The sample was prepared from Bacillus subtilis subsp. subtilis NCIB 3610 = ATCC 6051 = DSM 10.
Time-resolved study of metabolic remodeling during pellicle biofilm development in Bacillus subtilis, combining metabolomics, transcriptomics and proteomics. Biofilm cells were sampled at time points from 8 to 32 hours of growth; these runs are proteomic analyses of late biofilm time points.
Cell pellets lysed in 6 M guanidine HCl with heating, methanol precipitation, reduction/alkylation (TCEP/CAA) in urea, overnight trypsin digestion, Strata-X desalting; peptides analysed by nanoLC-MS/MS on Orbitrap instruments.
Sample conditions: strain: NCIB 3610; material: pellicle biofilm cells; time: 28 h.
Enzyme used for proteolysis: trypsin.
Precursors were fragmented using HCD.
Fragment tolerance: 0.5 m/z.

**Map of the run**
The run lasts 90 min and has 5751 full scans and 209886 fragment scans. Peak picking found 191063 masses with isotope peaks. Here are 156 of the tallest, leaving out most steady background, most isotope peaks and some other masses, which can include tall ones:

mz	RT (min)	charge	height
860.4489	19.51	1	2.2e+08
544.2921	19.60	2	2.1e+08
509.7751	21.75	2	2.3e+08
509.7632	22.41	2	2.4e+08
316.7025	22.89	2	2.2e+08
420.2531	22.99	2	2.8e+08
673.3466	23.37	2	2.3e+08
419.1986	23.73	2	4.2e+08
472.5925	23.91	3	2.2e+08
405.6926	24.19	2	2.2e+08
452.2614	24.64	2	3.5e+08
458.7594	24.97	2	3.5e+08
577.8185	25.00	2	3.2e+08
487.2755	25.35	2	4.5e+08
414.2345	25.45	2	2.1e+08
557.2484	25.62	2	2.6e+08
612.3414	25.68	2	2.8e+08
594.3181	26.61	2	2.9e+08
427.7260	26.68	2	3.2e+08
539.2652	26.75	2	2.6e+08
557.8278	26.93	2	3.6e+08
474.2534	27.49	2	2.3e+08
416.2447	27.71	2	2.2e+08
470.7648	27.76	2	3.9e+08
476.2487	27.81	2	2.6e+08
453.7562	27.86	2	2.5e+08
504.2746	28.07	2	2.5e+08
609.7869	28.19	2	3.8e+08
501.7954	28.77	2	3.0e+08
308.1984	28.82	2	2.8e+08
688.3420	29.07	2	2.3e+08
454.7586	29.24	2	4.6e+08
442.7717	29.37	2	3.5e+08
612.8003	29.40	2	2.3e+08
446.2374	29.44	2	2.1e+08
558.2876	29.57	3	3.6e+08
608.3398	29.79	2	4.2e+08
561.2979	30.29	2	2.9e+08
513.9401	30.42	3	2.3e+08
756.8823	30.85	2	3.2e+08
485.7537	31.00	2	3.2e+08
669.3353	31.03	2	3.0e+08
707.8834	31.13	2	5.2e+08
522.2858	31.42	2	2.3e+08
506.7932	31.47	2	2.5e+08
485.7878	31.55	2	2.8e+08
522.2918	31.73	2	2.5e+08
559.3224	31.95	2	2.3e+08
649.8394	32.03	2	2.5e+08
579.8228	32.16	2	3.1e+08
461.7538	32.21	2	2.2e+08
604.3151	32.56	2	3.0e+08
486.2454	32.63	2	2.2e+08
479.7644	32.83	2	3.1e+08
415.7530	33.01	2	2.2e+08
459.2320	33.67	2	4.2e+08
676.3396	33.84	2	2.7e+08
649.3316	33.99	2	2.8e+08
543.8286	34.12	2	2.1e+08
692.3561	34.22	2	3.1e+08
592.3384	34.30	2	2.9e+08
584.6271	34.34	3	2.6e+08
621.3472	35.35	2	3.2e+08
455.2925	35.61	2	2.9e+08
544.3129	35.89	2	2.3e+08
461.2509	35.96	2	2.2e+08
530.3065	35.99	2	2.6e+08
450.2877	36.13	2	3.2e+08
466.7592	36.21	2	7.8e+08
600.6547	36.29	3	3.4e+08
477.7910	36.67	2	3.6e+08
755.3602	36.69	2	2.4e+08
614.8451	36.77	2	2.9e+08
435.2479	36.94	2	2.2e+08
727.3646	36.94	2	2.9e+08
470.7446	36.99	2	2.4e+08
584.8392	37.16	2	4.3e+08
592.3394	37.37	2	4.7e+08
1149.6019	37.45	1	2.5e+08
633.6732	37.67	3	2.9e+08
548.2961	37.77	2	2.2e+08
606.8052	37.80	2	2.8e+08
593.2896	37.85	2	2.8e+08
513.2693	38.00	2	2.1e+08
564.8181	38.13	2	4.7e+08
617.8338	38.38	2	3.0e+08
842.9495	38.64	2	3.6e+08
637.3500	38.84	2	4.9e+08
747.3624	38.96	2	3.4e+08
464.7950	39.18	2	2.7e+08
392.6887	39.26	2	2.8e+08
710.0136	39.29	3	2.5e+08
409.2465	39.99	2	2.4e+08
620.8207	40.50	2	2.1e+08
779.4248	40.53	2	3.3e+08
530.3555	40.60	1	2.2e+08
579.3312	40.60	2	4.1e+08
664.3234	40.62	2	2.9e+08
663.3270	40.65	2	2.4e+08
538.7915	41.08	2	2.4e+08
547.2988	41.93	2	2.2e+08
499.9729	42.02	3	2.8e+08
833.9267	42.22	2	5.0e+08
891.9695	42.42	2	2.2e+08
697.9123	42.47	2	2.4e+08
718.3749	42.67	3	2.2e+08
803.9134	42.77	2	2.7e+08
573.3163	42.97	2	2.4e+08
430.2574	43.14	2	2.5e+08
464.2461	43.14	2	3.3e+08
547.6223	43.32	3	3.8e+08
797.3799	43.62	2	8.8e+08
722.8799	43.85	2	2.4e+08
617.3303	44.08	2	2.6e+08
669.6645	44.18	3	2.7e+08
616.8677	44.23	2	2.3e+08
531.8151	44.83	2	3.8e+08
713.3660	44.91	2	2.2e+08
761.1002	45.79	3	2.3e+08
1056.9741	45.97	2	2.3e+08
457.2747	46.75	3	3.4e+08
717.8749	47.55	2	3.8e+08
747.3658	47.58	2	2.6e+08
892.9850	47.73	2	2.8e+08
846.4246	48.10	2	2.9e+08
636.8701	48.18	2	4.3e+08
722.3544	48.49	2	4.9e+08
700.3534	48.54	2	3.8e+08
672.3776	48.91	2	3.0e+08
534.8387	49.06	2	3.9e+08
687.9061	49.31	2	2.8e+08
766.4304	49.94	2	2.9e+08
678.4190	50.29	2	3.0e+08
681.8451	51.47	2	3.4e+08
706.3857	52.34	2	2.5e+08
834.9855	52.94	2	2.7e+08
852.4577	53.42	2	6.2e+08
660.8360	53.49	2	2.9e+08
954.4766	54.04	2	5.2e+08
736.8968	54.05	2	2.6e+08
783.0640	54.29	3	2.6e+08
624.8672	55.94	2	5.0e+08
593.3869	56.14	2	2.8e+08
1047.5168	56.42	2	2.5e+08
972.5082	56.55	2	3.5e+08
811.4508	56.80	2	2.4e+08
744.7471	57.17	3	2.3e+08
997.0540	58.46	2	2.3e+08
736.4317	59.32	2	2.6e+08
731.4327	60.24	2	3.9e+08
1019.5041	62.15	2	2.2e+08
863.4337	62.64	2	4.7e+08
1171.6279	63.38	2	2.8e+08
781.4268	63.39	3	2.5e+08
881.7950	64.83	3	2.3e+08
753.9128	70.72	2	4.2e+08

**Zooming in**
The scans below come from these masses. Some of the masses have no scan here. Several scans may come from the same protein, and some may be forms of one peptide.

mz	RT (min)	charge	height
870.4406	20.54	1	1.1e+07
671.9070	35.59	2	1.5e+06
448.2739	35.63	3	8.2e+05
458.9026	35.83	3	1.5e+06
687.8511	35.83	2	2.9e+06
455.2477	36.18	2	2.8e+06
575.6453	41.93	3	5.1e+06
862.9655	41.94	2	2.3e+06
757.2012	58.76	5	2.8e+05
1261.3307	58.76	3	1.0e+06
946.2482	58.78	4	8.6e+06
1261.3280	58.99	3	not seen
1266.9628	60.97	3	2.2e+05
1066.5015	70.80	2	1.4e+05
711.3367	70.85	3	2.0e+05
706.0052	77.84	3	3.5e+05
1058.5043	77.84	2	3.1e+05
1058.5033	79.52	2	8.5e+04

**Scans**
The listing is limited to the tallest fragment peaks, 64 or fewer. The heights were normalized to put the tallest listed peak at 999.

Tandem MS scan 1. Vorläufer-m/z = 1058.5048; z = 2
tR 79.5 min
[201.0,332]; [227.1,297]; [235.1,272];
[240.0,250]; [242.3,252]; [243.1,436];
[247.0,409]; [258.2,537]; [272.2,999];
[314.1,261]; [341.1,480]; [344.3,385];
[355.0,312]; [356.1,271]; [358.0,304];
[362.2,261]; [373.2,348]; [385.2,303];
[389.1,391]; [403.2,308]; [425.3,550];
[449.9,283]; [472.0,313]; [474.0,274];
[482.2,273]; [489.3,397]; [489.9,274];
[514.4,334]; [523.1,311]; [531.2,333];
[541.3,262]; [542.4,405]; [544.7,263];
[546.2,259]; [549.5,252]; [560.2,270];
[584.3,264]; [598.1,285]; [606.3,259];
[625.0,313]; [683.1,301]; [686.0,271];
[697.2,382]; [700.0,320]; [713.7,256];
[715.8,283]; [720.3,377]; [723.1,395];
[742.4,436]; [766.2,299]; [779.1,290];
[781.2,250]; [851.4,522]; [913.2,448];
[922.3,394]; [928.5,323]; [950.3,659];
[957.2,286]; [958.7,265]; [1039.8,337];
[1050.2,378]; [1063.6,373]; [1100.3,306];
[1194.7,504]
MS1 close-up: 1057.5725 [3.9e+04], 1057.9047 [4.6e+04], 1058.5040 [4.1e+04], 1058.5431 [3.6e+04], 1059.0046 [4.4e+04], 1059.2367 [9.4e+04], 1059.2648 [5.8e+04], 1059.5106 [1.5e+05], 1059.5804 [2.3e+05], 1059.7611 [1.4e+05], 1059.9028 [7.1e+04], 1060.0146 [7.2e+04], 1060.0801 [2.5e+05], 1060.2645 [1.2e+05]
Annotated peaks: 247.0 -> b2 | 489.3 -> b4 | 560.2 -> b5 | 598.1 -> y10²⁺ | 697.2 -> y12²⁺ | 720.3 -> y6 | 723.1 -> b6 | 779.1 -> y13²⁺ | 851.4 -> y7 or b7 | 922.3 -> b8 | 950.3 -> y8 | 1063.6 -> y9 | 1194.7 -> y10
Possible sequences:
#1 DMLEAYQAMLVMTELAMR: 99%
Source protein: D-aminopeptidase (dppA, P26902)

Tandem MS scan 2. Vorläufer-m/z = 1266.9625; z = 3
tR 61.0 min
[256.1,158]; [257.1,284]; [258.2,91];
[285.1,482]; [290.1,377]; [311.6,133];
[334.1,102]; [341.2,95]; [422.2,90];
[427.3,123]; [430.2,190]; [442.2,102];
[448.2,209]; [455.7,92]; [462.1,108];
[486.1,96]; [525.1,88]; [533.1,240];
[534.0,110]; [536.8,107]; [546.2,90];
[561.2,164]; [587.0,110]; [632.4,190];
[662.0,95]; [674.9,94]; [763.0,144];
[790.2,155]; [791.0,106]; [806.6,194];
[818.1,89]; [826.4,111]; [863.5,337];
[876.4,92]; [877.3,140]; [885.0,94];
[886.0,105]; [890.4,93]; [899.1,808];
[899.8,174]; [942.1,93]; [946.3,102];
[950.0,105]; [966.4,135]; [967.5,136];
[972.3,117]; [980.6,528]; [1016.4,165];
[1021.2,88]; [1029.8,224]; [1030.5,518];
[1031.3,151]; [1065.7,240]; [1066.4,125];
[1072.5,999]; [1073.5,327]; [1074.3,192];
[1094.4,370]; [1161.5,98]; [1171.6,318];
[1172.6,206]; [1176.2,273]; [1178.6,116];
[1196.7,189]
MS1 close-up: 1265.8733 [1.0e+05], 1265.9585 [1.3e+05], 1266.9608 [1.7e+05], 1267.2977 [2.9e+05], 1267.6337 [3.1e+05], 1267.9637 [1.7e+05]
Annotated peaks: 257.1 -> a2 | 285.1 -> b2 | 290.1 -> y2 | 430.2 -> b3-H2O | 448.2 -> b3 | 462.1 -> y4 | 533.1 -> y5 | 534.0 -> y5 M+1 | 536.8 -> y10²⁺ | 561.2 -> b4 | 632.4 -> y6 | 806.6 -> b14²⁺ | 863.5 -> b15²⁺ | 876.4 -> y8 | 899.1 -> b16²⁺ | 980.6 -> b17²⁺ | 1030.5 -> b18²⁺ | 1065.7 -> b19²⁺ | 1072.5 -> y10 | 1073.5 -> y10 M+1 | 1094.4 -> b20²⁺ or y20²⁺ | 1171.6 -> y11 | 1172.6 -> y11 M+1
Possible sequences:
#1 HFYINDRPVGELGLNAYVAGYYDVPVLMVAGDDR: 99%
Source protein: D-aminopeptidase (dppA, P26902)

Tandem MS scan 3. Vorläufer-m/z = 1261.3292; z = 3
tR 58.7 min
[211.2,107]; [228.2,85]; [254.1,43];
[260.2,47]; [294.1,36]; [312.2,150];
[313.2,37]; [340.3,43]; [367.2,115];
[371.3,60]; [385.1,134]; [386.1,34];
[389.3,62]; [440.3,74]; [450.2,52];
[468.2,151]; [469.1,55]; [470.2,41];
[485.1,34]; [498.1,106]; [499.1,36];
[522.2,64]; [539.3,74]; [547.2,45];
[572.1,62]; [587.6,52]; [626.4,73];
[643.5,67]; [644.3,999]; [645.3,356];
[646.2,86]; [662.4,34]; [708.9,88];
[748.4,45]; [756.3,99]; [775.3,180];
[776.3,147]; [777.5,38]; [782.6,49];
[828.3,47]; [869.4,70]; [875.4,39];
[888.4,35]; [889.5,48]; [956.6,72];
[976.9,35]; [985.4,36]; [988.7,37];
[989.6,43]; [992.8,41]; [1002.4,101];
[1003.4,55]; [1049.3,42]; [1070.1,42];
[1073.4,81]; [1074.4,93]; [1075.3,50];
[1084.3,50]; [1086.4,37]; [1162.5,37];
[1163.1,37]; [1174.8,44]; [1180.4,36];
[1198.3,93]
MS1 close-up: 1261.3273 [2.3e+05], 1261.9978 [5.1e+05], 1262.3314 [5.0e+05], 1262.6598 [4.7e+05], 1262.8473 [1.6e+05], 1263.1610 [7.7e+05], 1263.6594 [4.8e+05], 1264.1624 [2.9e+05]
Annotated peaks: 228.2 -> b2 | 260.2 -> y2 | 367.2 -> b7²⁺ | 539.3 -> b5 | 547.2 -> y5 | 626.4 -> y6-H2O | 644.3 -> y6 | 645.3 -> y6 M+1 | 775.3 -> y7 | 888.4 -> y8 | 1002.4 -> y9 | 1003.4 -> y9 M+1 | 1073.4 -> y10
Possible sequences:
#1 VKPLTPPDRPVLSIEFANYGQAEWANLMPGTEIK: 90%
Source protein: D-aminopeptidase (dppA, P26902)

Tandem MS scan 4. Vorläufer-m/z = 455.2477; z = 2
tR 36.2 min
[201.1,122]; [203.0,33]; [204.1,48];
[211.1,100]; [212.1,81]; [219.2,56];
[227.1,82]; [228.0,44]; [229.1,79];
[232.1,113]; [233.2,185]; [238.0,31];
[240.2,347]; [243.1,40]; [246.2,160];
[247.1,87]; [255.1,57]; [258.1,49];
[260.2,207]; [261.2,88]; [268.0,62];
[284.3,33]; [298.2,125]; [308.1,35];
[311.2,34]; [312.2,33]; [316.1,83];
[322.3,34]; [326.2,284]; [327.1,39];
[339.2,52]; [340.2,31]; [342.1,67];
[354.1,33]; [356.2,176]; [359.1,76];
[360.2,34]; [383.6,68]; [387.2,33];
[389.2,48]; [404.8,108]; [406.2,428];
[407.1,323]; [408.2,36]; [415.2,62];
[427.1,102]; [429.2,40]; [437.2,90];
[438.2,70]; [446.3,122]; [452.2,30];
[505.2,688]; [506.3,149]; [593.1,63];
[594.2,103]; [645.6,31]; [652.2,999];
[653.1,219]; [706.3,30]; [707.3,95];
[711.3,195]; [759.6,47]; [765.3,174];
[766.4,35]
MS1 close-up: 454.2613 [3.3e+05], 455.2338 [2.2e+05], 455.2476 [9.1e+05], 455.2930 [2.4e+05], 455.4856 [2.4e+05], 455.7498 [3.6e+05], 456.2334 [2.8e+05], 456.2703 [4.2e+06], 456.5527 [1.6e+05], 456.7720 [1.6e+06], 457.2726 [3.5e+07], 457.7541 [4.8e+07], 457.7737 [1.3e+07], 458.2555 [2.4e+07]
Annotated peaks: 229.1 -> y2-NH3 | 240.2 -> b3-H2O | 246.2 -> y2 | 258.1 -> b3 | 387.2 -> b4-H2O | 389.2 -> y3-NH3 | 406.2 -> y3 | 446.3 -> parent-H2O²⁺ | 505.2 -> y4 | 506.3 -> y4 M+1 | 652.2 -> y5 | 653.1 -> y5 M+1 | 765.3 -> y6 | 766.4 -> y6 M+1
Possible sequences:
#1 GSLFVC[+57.0215]VK: 99%
Source protein: UDP-N-acetylmuramoyl-L-alanyl-D-glutamate--2,6-diaminopimelate ligase (murE, Q03523)

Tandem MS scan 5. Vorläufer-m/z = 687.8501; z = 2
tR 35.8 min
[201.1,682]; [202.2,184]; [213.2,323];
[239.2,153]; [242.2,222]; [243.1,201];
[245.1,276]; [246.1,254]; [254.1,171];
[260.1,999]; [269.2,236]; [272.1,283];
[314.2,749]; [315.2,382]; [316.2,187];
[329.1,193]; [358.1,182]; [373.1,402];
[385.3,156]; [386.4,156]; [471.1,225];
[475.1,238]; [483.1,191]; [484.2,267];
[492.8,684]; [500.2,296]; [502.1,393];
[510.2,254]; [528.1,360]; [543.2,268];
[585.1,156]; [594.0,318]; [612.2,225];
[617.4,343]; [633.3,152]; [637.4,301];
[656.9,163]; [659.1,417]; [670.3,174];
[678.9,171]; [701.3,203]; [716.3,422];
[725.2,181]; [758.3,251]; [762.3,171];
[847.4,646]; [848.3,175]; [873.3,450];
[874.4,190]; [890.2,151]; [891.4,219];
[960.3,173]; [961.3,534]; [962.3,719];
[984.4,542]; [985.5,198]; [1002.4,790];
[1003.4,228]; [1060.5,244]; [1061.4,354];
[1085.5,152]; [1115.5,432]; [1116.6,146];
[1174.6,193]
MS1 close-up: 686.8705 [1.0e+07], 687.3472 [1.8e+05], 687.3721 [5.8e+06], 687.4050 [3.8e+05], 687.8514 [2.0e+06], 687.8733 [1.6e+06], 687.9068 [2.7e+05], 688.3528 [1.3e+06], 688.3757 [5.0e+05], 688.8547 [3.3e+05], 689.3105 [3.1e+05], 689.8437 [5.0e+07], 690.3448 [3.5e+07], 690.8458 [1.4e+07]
Annotated peaks: 242.2 -> y2-H2O | 260.1 -> y2 | 272.1 -> b3-H2O | 373.1 -> y3 or b4-H2O | 492.8 -> y8²⁺ | 500.2 -> a5 | 502.1 -> y4 | 510.2 -> b5-H2O | 528.1 -> b5 | 543.2 -> y9²⁺ | 594.0 -> y10²⁺ | 617.4 -> y5 | 637.4 -> y11²⁺ | 659.1 -> b6 | 678.9 -> parent-H2O²⁺ | 716.3 -> y6 | 758.3 -> b7 | 847.4 -> y7 | 848.3 -> y7 M+1 | 873.3 -> b8 | 874.4 -> b8 M+1 | 984.4 -> y8 | 985.5 -> y8 M+1 | 1002.4 -> b9 | 1003.4 -> b9 M+1 | 1085.5 -> y9 | 1115.5 -> b10 | 1116.6 -> b10 M+1
Possible sequences:
#1 TSTTHMVDEILK: 99%
Source protein: UDP-N-acetylmuramoyl-L-alanyl-D-glutamate--2,6-diaminopimelate ligase (murE, Q03523)

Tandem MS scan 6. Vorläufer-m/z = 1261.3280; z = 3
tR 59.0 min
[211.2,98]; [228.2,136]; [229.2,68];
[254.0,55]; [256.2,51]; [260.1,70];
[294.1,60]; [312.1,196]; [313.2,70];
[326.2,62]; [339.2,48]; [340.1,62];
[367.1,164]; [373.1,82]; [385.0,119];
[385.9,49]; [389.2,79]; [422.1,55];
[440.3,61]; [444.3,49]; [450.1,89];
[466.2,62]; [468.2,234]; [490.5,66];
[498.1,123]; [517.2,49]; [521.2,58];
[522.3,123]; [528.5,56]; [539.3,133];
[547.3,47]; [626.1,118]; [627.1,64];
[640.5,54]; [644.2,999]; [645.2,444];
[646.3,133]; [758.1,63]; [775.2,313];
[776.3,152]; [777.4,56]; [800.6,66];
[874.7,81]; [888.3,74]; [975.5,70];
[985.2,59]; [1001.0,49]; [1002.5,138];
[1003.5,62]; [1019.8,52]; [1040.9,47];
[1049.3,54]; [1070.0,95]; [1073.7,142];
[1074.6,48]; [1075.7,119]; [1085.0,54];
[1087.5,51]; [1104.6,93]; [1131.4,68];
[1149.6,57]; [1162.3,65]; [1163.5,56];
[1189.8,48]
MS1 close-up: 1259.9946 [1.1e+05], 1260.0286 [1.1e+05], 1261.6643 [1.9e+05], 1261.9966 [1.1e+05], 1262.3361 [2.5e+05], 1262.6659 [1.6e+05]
The same precursor as scan 3 and at about the same time. The peaks in common include scan 3's b2, b5, b7²⁺, y2, y5, y6, y7 and y9.
Annotated peaks: 211.2 -> b2-NH3 | 228.2 -> b2 | 260.1 -> y2 | 367.1 -> b7²⁺ | 389.2 -> y3 | 522.3 -> b5-NH3 | 539.3 -> b5 | 547.3 -> y5 | 644.2 -> y6 | 645.2 -> y6 M+1 | 775.2 -> y7 | 776.3 -> y7 M+1 | 1002.5 -> y9 | 1003.5 -> y9 M+1 | 1070.0 -> b19²⁺ | 1162.3 -> b21²⁺
Possible sequences:
#1 VKPLTPPDRPVLSIEFANYGQAEWANLMPGTEIK: 90%
Source protein: D-aminopeptidase (dppA, P26902)

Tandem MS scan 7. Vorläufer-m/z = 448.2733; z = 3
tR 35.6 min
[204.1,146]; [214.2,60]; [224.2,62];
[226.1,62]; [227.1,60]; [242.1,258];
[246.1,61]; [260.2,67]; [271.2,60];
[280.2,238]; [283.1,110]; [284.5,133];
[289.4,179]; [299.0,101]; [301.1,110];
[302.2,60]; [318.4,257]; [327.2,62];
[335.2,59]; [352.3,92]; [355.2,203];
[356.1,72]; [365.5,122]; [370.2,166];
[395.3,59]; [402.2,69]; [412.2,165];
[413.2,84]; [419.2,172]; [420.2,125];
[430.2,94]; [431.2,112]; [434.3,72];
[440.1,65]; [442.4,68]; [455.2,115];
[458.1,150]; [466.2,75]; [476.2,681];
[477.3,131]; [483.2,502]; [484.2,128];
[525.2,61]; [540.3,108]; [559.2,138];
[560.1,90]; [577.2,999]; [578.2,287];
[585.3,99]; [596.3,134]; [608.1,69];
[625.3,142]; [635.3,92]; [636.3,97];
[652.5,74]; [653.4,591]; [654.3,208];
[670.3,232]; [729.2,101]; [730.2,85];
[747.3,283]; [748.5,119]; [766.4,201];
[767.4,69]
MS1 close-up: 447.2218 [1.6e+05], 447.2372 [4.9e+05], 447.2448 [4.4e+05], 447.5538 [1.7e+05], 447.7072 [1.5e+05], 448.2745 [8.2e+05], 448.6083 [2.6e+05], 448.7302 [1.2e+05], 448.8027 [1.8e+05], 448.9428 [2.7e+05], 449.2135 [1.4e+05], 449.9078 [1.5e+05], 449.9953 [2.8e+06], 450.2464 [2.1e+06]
Annotated peaks: 204.1 -> y2 | 214.2 -> a2 | 224.2 -> b2-H2O | 242.1 -> b2 | 289.4 -> y6²⁺ | 301.1 -> y3-NH3 | 327.2 -> b6²⁺ | 370.2 -> b3 | 402.2 -> y4-NH3 | 419.2 -> y4 | 431.2 -> y9²⁺ | 434.3 -> b8²⁺ | 455.2 -> a4 | 466.2 -> b4-NH3 | 476.2 -> y5 | 477.3 -> y5 M+1 | 483.2 -> b4 | 484.2 -> b4 M+1 | 577.2 -> y6 | 578.2 -> y6 M+1 | 596.3 -> b5 | 653.4 -> b6 | 654.3 -> b6 M+1 | 747.3 -> y8 | 766.4 -> b7 | 767.4 -> b7 M+1
Possible sequences:
#1 KLQLIGITGTNGK: 99%
Source protein: UDP-N-acetylmuramoyl-L-alanyl-D-glutamate--2,6-diaminopimelate ligase (murE, Q03523)

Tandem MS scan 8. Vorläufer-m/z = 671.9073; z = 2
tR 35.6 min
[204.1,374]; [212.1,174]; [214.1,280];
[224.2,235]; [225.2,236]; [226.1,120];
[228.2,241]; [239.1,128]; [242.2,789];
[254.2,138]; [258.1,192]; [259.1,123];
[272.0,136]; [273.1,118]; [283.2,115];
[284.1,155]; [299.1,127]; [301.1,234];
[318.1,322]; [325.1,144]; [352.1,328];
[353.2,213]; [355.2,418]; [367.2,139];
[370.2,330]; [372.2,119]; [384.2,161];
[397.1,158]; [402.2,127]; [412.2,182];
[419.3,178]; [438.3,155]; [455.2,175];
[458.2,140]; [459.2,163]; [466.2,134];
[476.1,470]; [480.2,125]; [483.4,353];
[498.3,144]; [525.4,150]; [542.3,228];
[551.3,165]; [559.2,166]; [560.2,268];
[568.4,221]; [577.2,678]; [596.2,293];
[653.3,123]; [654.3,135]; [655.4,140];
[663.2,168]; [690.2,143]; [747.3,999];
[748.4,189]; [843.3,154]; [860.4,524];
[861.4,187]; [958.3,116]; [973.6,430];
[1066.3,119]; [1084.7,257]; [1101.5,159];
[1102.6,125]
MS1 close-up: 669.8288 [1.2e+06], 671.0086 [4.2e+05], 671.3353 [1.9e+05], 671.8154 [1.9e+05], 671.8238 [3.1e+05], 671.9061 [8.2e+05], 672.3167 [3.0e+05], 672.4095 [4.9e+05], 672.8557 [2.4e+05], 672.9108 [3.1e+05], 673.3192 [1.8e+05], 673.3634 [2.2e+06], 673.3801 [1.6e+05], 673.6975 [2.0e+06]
The same neutral mass as scan 7, at another charge and at about the same time. Recurring here: scan 7's b4, b5, b6, y2, y4, y5, y6 and y8.
Annotated peaks: 204.1 -> y2 | 214.1 -> a2 | 224.2 -> b2-H2O | 225.2 -> b2-NH3 | 242.2 -> b2 | 301.1 -> y3-NH3 | 318.1 -> y3 | 352.1 -> b3-H2O | 370.2 -> b3 | 419.3 -> y4 | 455.2 -> a4 | 458.2 -> y5-H2O | 466.2 -> b4-NH3 | 476.1 -> y5 | 483.4 -> b4 | 551.3 -> y11²⁺ | 559.2 -> y6-H2O | 560.2 -> y6-NH3 | 568.4 -> a5 | 577.2 -> y6 | 596.2 -> b5 | 653.3 -> b6 | 690.2 -> y7 | 747.3 -> y8 | 748.4 -> y8 M+1 | 860.4 -> y9 | 861.4 -> y9 M+1 | 973.6 -> y10 | 1101.5 -> y11 | 1102.6 -> y11 M+1
Possible sequences:
#1 KLQLIGITGTNGK: 99%
Source protein: UDP-N-acetylmuramoyl-L-alanyl-D-glutamate--2,6-diaminopimelate ligase (murE, Q03523)

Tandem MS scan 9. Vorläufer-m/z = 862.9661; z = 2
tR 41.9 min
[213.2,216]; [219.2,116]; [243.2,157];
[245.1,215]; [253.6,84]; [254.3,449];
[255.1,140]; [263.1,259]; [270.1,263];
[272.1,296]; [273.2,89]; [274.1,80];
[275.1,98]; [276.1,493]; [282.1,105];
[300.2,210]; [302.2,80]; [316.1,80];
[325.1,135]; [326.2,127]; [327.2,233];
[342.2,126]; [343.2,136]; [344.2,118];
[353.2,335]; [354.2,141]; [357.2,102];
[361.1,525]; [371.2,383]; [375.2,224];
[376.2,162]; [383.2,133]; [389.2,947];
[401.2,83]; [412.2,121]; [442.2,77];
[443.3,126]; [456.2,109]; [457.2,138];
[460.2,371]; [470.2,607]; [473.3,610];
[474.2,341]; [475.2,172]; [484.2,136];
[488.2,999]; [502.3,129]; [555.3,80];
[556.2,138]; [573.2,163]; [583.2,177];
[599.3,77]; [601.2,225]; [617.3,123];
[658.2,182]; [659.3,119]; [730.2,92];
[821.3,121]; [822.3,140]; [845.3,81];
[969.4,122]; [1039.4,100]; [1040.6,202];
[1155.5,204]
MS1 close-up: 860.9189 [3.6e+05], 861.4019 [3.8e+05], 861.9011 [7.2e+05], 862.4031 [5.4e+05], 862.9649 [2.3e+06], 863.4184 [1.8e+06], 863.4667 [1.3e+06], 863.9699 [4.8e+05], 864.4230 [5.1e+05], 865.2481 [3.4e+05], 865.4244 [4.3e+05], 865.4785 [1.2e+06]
Annotated peaks: 272.1 -> b3 | 275.1 -> y2 | 343.2 -> a4 | 353.2 -> b4-H2O | 371.2 -> b4 | 376.2 -> y3 | 456.2 -> y4-NH3 or a5 | 473.3 -> y4 | 484.2 -> b5 | 601.2 -> y5 | 658.2 -> y6 or a7 | 821.3 -> y7 | 1039.4 -> y9
Possible sequences:
#1 ALSVLSDAFYGQPTKK: 99%
Source protein: UDP-N-acetylmuramoyl-L-alanyl-D-glutamate--2,6-diaminopimelate ligase (murE, Q03523)

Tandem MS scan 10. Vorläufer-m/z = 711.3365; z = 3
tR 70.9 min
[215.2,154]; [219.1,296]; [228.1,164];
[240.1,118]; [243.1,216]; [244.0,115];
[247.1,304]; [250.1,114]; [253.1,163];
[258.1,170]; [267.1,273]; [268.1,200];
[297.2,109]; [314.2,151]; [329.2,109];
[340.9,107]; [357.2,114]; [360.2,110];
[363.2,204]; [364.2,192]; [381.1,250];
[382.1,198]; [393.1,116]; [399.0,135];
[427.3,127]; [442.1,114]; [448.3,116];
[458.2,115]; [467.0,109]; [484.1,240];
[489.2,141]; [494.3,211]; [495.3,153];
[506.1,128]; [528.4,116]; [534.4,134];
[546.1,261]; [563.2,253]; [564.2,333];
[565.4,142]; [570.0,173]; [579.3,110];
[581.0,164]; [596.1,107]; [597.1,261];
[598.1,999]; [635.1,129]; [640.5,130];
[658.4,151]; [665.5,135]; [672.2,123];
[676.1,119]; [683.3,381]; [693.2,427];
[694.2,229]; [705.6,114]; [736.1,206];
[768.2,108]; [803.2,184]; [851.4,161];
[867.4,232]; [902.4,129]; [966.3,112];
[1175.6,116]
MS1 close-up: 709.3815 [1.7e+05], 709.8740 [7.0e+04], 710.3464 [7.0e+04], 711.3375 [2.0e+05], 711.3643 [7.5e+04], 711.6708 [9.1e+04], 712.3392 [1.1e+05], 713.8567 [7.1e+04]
Annotated peaks: 219.1 -> a2 | 247.1 -> b2 | 360.2 -> b3 | 393.1 -> y3 | 489.2 -> b4 | 506.1 -> y4 | 851.4 -> b7 | 867.4 -> y7
Possible sequences:
#1 DMLEAYQAMLVMTELAM[+15.9949]R: 99%
Source protein: D-aminopeptidase (dppA, P26902)

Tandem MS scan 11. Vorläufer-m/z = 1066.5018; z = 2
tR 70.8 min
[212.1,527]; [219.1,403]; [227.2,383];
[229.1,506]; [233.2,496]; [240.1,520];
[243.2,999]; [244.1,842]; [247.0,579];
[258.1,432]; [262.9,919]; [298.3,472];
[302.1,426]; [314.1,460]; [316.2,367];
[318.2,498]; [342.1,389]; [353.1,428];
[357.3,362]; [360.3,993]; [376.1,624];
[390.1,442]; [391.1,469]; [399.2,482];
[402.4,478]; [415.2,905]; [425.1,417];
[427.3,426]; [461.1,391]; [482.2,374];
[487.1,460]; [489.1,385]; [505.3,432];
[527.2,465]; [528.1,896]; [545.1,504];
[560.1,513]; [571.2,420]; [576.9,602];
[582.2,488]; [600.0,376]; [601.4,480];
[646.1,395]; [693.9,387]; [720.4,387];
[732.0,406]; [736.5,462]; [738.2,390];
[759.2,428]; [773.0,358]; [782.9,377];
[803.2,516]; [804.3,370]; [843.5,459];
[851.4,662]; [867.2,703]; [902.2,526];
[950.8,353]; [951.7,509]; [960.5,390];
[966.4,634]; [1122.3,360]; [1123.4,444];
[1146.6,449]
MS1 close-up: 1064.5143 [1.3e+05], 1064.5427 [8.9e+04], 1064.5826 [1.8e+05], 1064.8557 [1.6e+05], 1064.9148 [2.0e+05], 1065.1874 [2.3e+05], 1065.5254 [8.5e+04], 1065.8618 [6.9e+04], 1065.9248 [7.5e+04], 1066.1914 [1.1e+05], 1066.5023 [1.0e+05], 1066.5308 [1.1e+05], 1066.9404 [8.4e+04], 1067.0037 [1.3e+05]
Annotated peaks: 219.1 -> a2 | 229.1 -> b2-H2O | 247.0 -> b2 | 360.3 -> b3 | 489.1 -> b4 | 720.4 -> y6 | 851.4 -> y7 or b7
Possible sequences:
#1 DMLEAYQAM[+15.9949]LVMTELAMR: 40%
#2 DMLEAYQAMLVMTELAM[+15.9949]R: 25%
#3 DMLEAYQAMLVM[+15.9949]TELAMR: 20%
Positional isomers that this scan does not fully resolve.
Source protein: D-aminopeptidase (dppA, P26902)

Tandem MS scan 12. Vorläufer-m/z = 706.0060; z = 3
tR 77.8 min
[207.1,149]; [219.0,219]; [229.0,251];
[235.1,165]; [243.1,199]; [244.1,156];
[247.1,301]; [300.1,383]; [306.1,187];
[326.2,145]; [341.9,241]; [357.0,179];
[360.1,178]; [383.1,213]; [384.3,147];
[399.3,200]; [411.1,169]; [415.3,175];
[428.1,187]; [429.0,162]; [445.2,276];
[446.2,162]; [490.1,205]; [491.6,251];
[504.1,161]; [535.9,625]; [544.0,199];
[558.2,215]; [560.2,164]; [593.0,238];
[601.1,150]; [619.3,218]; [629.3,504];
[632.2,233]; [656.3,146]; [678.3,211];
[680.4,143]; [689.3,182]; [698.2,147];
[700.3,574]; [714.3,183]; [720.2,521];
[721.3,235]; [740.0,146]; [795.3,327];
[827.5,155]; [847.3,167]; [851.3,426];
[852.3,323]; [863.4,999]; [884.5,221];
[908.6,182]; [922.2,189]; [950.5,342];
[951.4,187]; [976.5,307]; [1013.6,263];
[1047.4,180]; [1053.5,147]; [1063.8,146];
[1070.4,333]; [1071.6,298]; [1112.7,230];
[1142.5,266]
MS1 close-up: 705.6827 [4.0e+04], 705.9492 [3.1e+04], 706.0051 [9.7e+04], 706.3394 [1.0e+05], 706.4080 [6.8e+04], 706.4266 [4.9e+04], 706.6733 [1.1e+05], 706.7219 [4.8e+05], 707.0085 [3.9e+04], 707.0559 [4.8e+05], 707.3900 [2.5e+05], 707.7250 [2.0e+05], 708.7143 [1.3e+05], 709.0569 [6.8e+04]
The same neutral mass as scan 1, in a different charge state, but 2 min earlier. Shared peaks include that scan's b2, b5, b8, y6 and y8.
Annotated peaks: 219.0 -> a2 | 229.0 -> b2-H2O | 247.1 -> b2 | 306.1 -> y2 | 360.1 -> b3 | 490.1 -> y4 | 560.2 -> b5 | 601.1 -> y5-H2O | 619.3 -> y5 | 700.3 -> parent-H2O³⁺ | 720.2 -> y6 | 721.3 -> y6 M+1 | 851.3 -> y7 or b7 | 922.2 -> b8 | 950.5 -> y8 | 951.4 -> y8 M+1 | 1053.5 -> b9
Possible sequences:
#1 DMLEAYQAMLVMTELAMR: 99%
Source protein: D-aminopeptidase (dppA, P26902)

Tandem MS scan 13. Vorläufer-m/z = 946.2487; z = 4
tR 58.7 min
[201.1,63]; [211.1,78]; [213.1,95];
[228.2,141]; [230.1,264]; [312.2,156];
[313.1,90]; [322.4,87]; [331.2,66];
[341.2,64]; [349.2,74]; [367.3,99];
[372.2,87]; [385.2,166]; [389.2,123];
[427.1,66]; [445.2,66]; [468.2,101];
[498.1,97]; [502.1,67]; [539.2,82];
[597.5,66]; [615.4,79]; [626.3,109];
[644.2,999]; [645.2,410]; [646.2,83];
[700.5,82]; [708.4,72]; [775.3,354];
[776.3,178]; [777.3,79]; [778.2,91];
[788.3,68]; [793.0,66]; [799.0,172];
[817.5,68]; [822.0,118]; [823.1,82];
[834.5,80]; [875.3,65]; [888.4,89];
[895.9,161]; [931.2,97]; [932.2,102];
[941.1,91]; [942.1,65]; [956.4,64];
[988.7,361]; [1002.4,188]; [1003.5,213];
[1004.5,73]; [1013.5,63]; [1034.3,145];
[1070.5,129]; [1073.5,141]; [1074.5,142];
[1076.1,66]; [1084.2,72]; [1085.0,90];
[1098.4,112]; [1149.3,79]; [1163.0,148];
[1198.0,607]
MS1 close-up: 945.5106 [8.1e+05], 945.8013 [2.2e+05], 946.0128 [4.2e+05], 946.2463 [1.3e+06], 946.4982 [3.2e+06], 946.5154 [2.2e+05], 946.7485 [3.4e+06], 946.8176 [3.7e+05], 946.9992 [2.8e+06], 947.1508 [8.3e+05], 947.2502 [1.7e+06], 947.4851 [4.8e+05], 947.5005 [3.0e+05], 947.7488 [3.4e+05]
Same neutral mass as scan 3, at another charge and at about the same time. Recurring here: that scan's b2, b5, b7²⁺, y6, y7, y8, y9 and y10.
Annotated peaks: 211.1 -> b2-NH3 | 228.2 -> b2 | 367.3 -> b7²⁺ | 372.2 -> y3-NH3 | 389.2 -> y3 | 539.2 -> b5 | 626.3 -> y6-H2O | 644.2 -> y6 | 645.2 -> y6 M+1 | 775.3 -> y7 | 776.3 -> y7 M+1 | 799.0 -> b22³⁺ | 822.0 -> b15²⁺ | 888.4 -> y8 | 931.2 -> b17²⁺ | 1002.4 -> y9 | 1070.5 -> y19²⁺ | 1073.5 -> y10 | 1098.4 -> b30³⁺ or b20²⁺ | 1198.0 -> b22²⁺
Possible sequences:
#1 VKPLTPPDRPVLSIEFANYGQAEWANLMPGTEIK: 99%
Source protein: D-aminopeptidase (dppA, P26902)

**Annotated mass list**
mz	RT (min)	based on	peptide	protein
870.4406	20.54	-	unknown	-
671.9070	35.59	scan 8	KLQLIGITGTNGK	murE
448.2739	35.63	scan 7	KLQLIGITGTNGK	murE
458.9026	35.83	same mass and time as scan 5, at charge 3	TSTTHMVDEILK	murE
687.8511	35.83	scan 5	TSTTHMVDEILK	murE
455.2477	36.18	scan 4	GSLFVC[+57.0215]VK	murE
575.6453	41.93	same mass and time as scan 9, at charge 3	ALSVLSDAFYGQPTKK	murE
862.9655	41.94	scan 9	ALSVLSDAFYGQPTKK	murE
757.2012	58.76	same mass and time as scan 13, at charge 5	VKPLTPPDRPVLSIEFANYGQAEWANLMPGTEIK	dppA
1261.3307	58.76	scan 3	VKPLTPPDRPVLSIEFANYGQAEWANLMPGTEIK	dppA
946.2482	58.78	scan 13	VKPLTPPDRPVLSIEFANYGQAEWANLMPGTEIK	dppA
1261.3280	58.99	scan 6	VKPLTPPDRPVLSIEFANYGQAEWANLMPGTEIK	dppA
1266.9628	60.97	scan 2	HFYINDRPVGELGLNAYVAGYYDVPVLMVAGDDR	dppA
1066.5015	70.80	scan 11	DMLEAYQAM[+15.9949]LVMTELAMR (site uncertain)	dppA
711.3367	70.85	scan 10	DMLEAYQAMLVMTELAM[+15.9949]R	dppA
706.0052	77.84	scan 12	DMLEAYQAMLVMTELAMR	dppA
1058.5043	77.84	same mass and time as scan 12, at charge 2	DMLEAYQAMLVMTELAMR	dppA
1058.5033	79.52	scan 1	DMLEAYQAMLVMTELAMR	dppA

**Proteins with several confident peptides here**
- Scans 1, 2, 3, 6, 10, 11, 12 and 13: 3 peptides of D-aminopeptidase (dppA, P26902). These scans cover residues 123-156, 208-241 and 253-270 of its 274 residues.
- Scans 4, 5, 7, 8 and 9: 4 peptides of UDP-N-acetylmuramoyl-L-alanyl-D-glutamate--2,6-diaminopimelate ligase (murE, Q03523). These scans cover residues 37-44 and 86-125 of its 494 residues.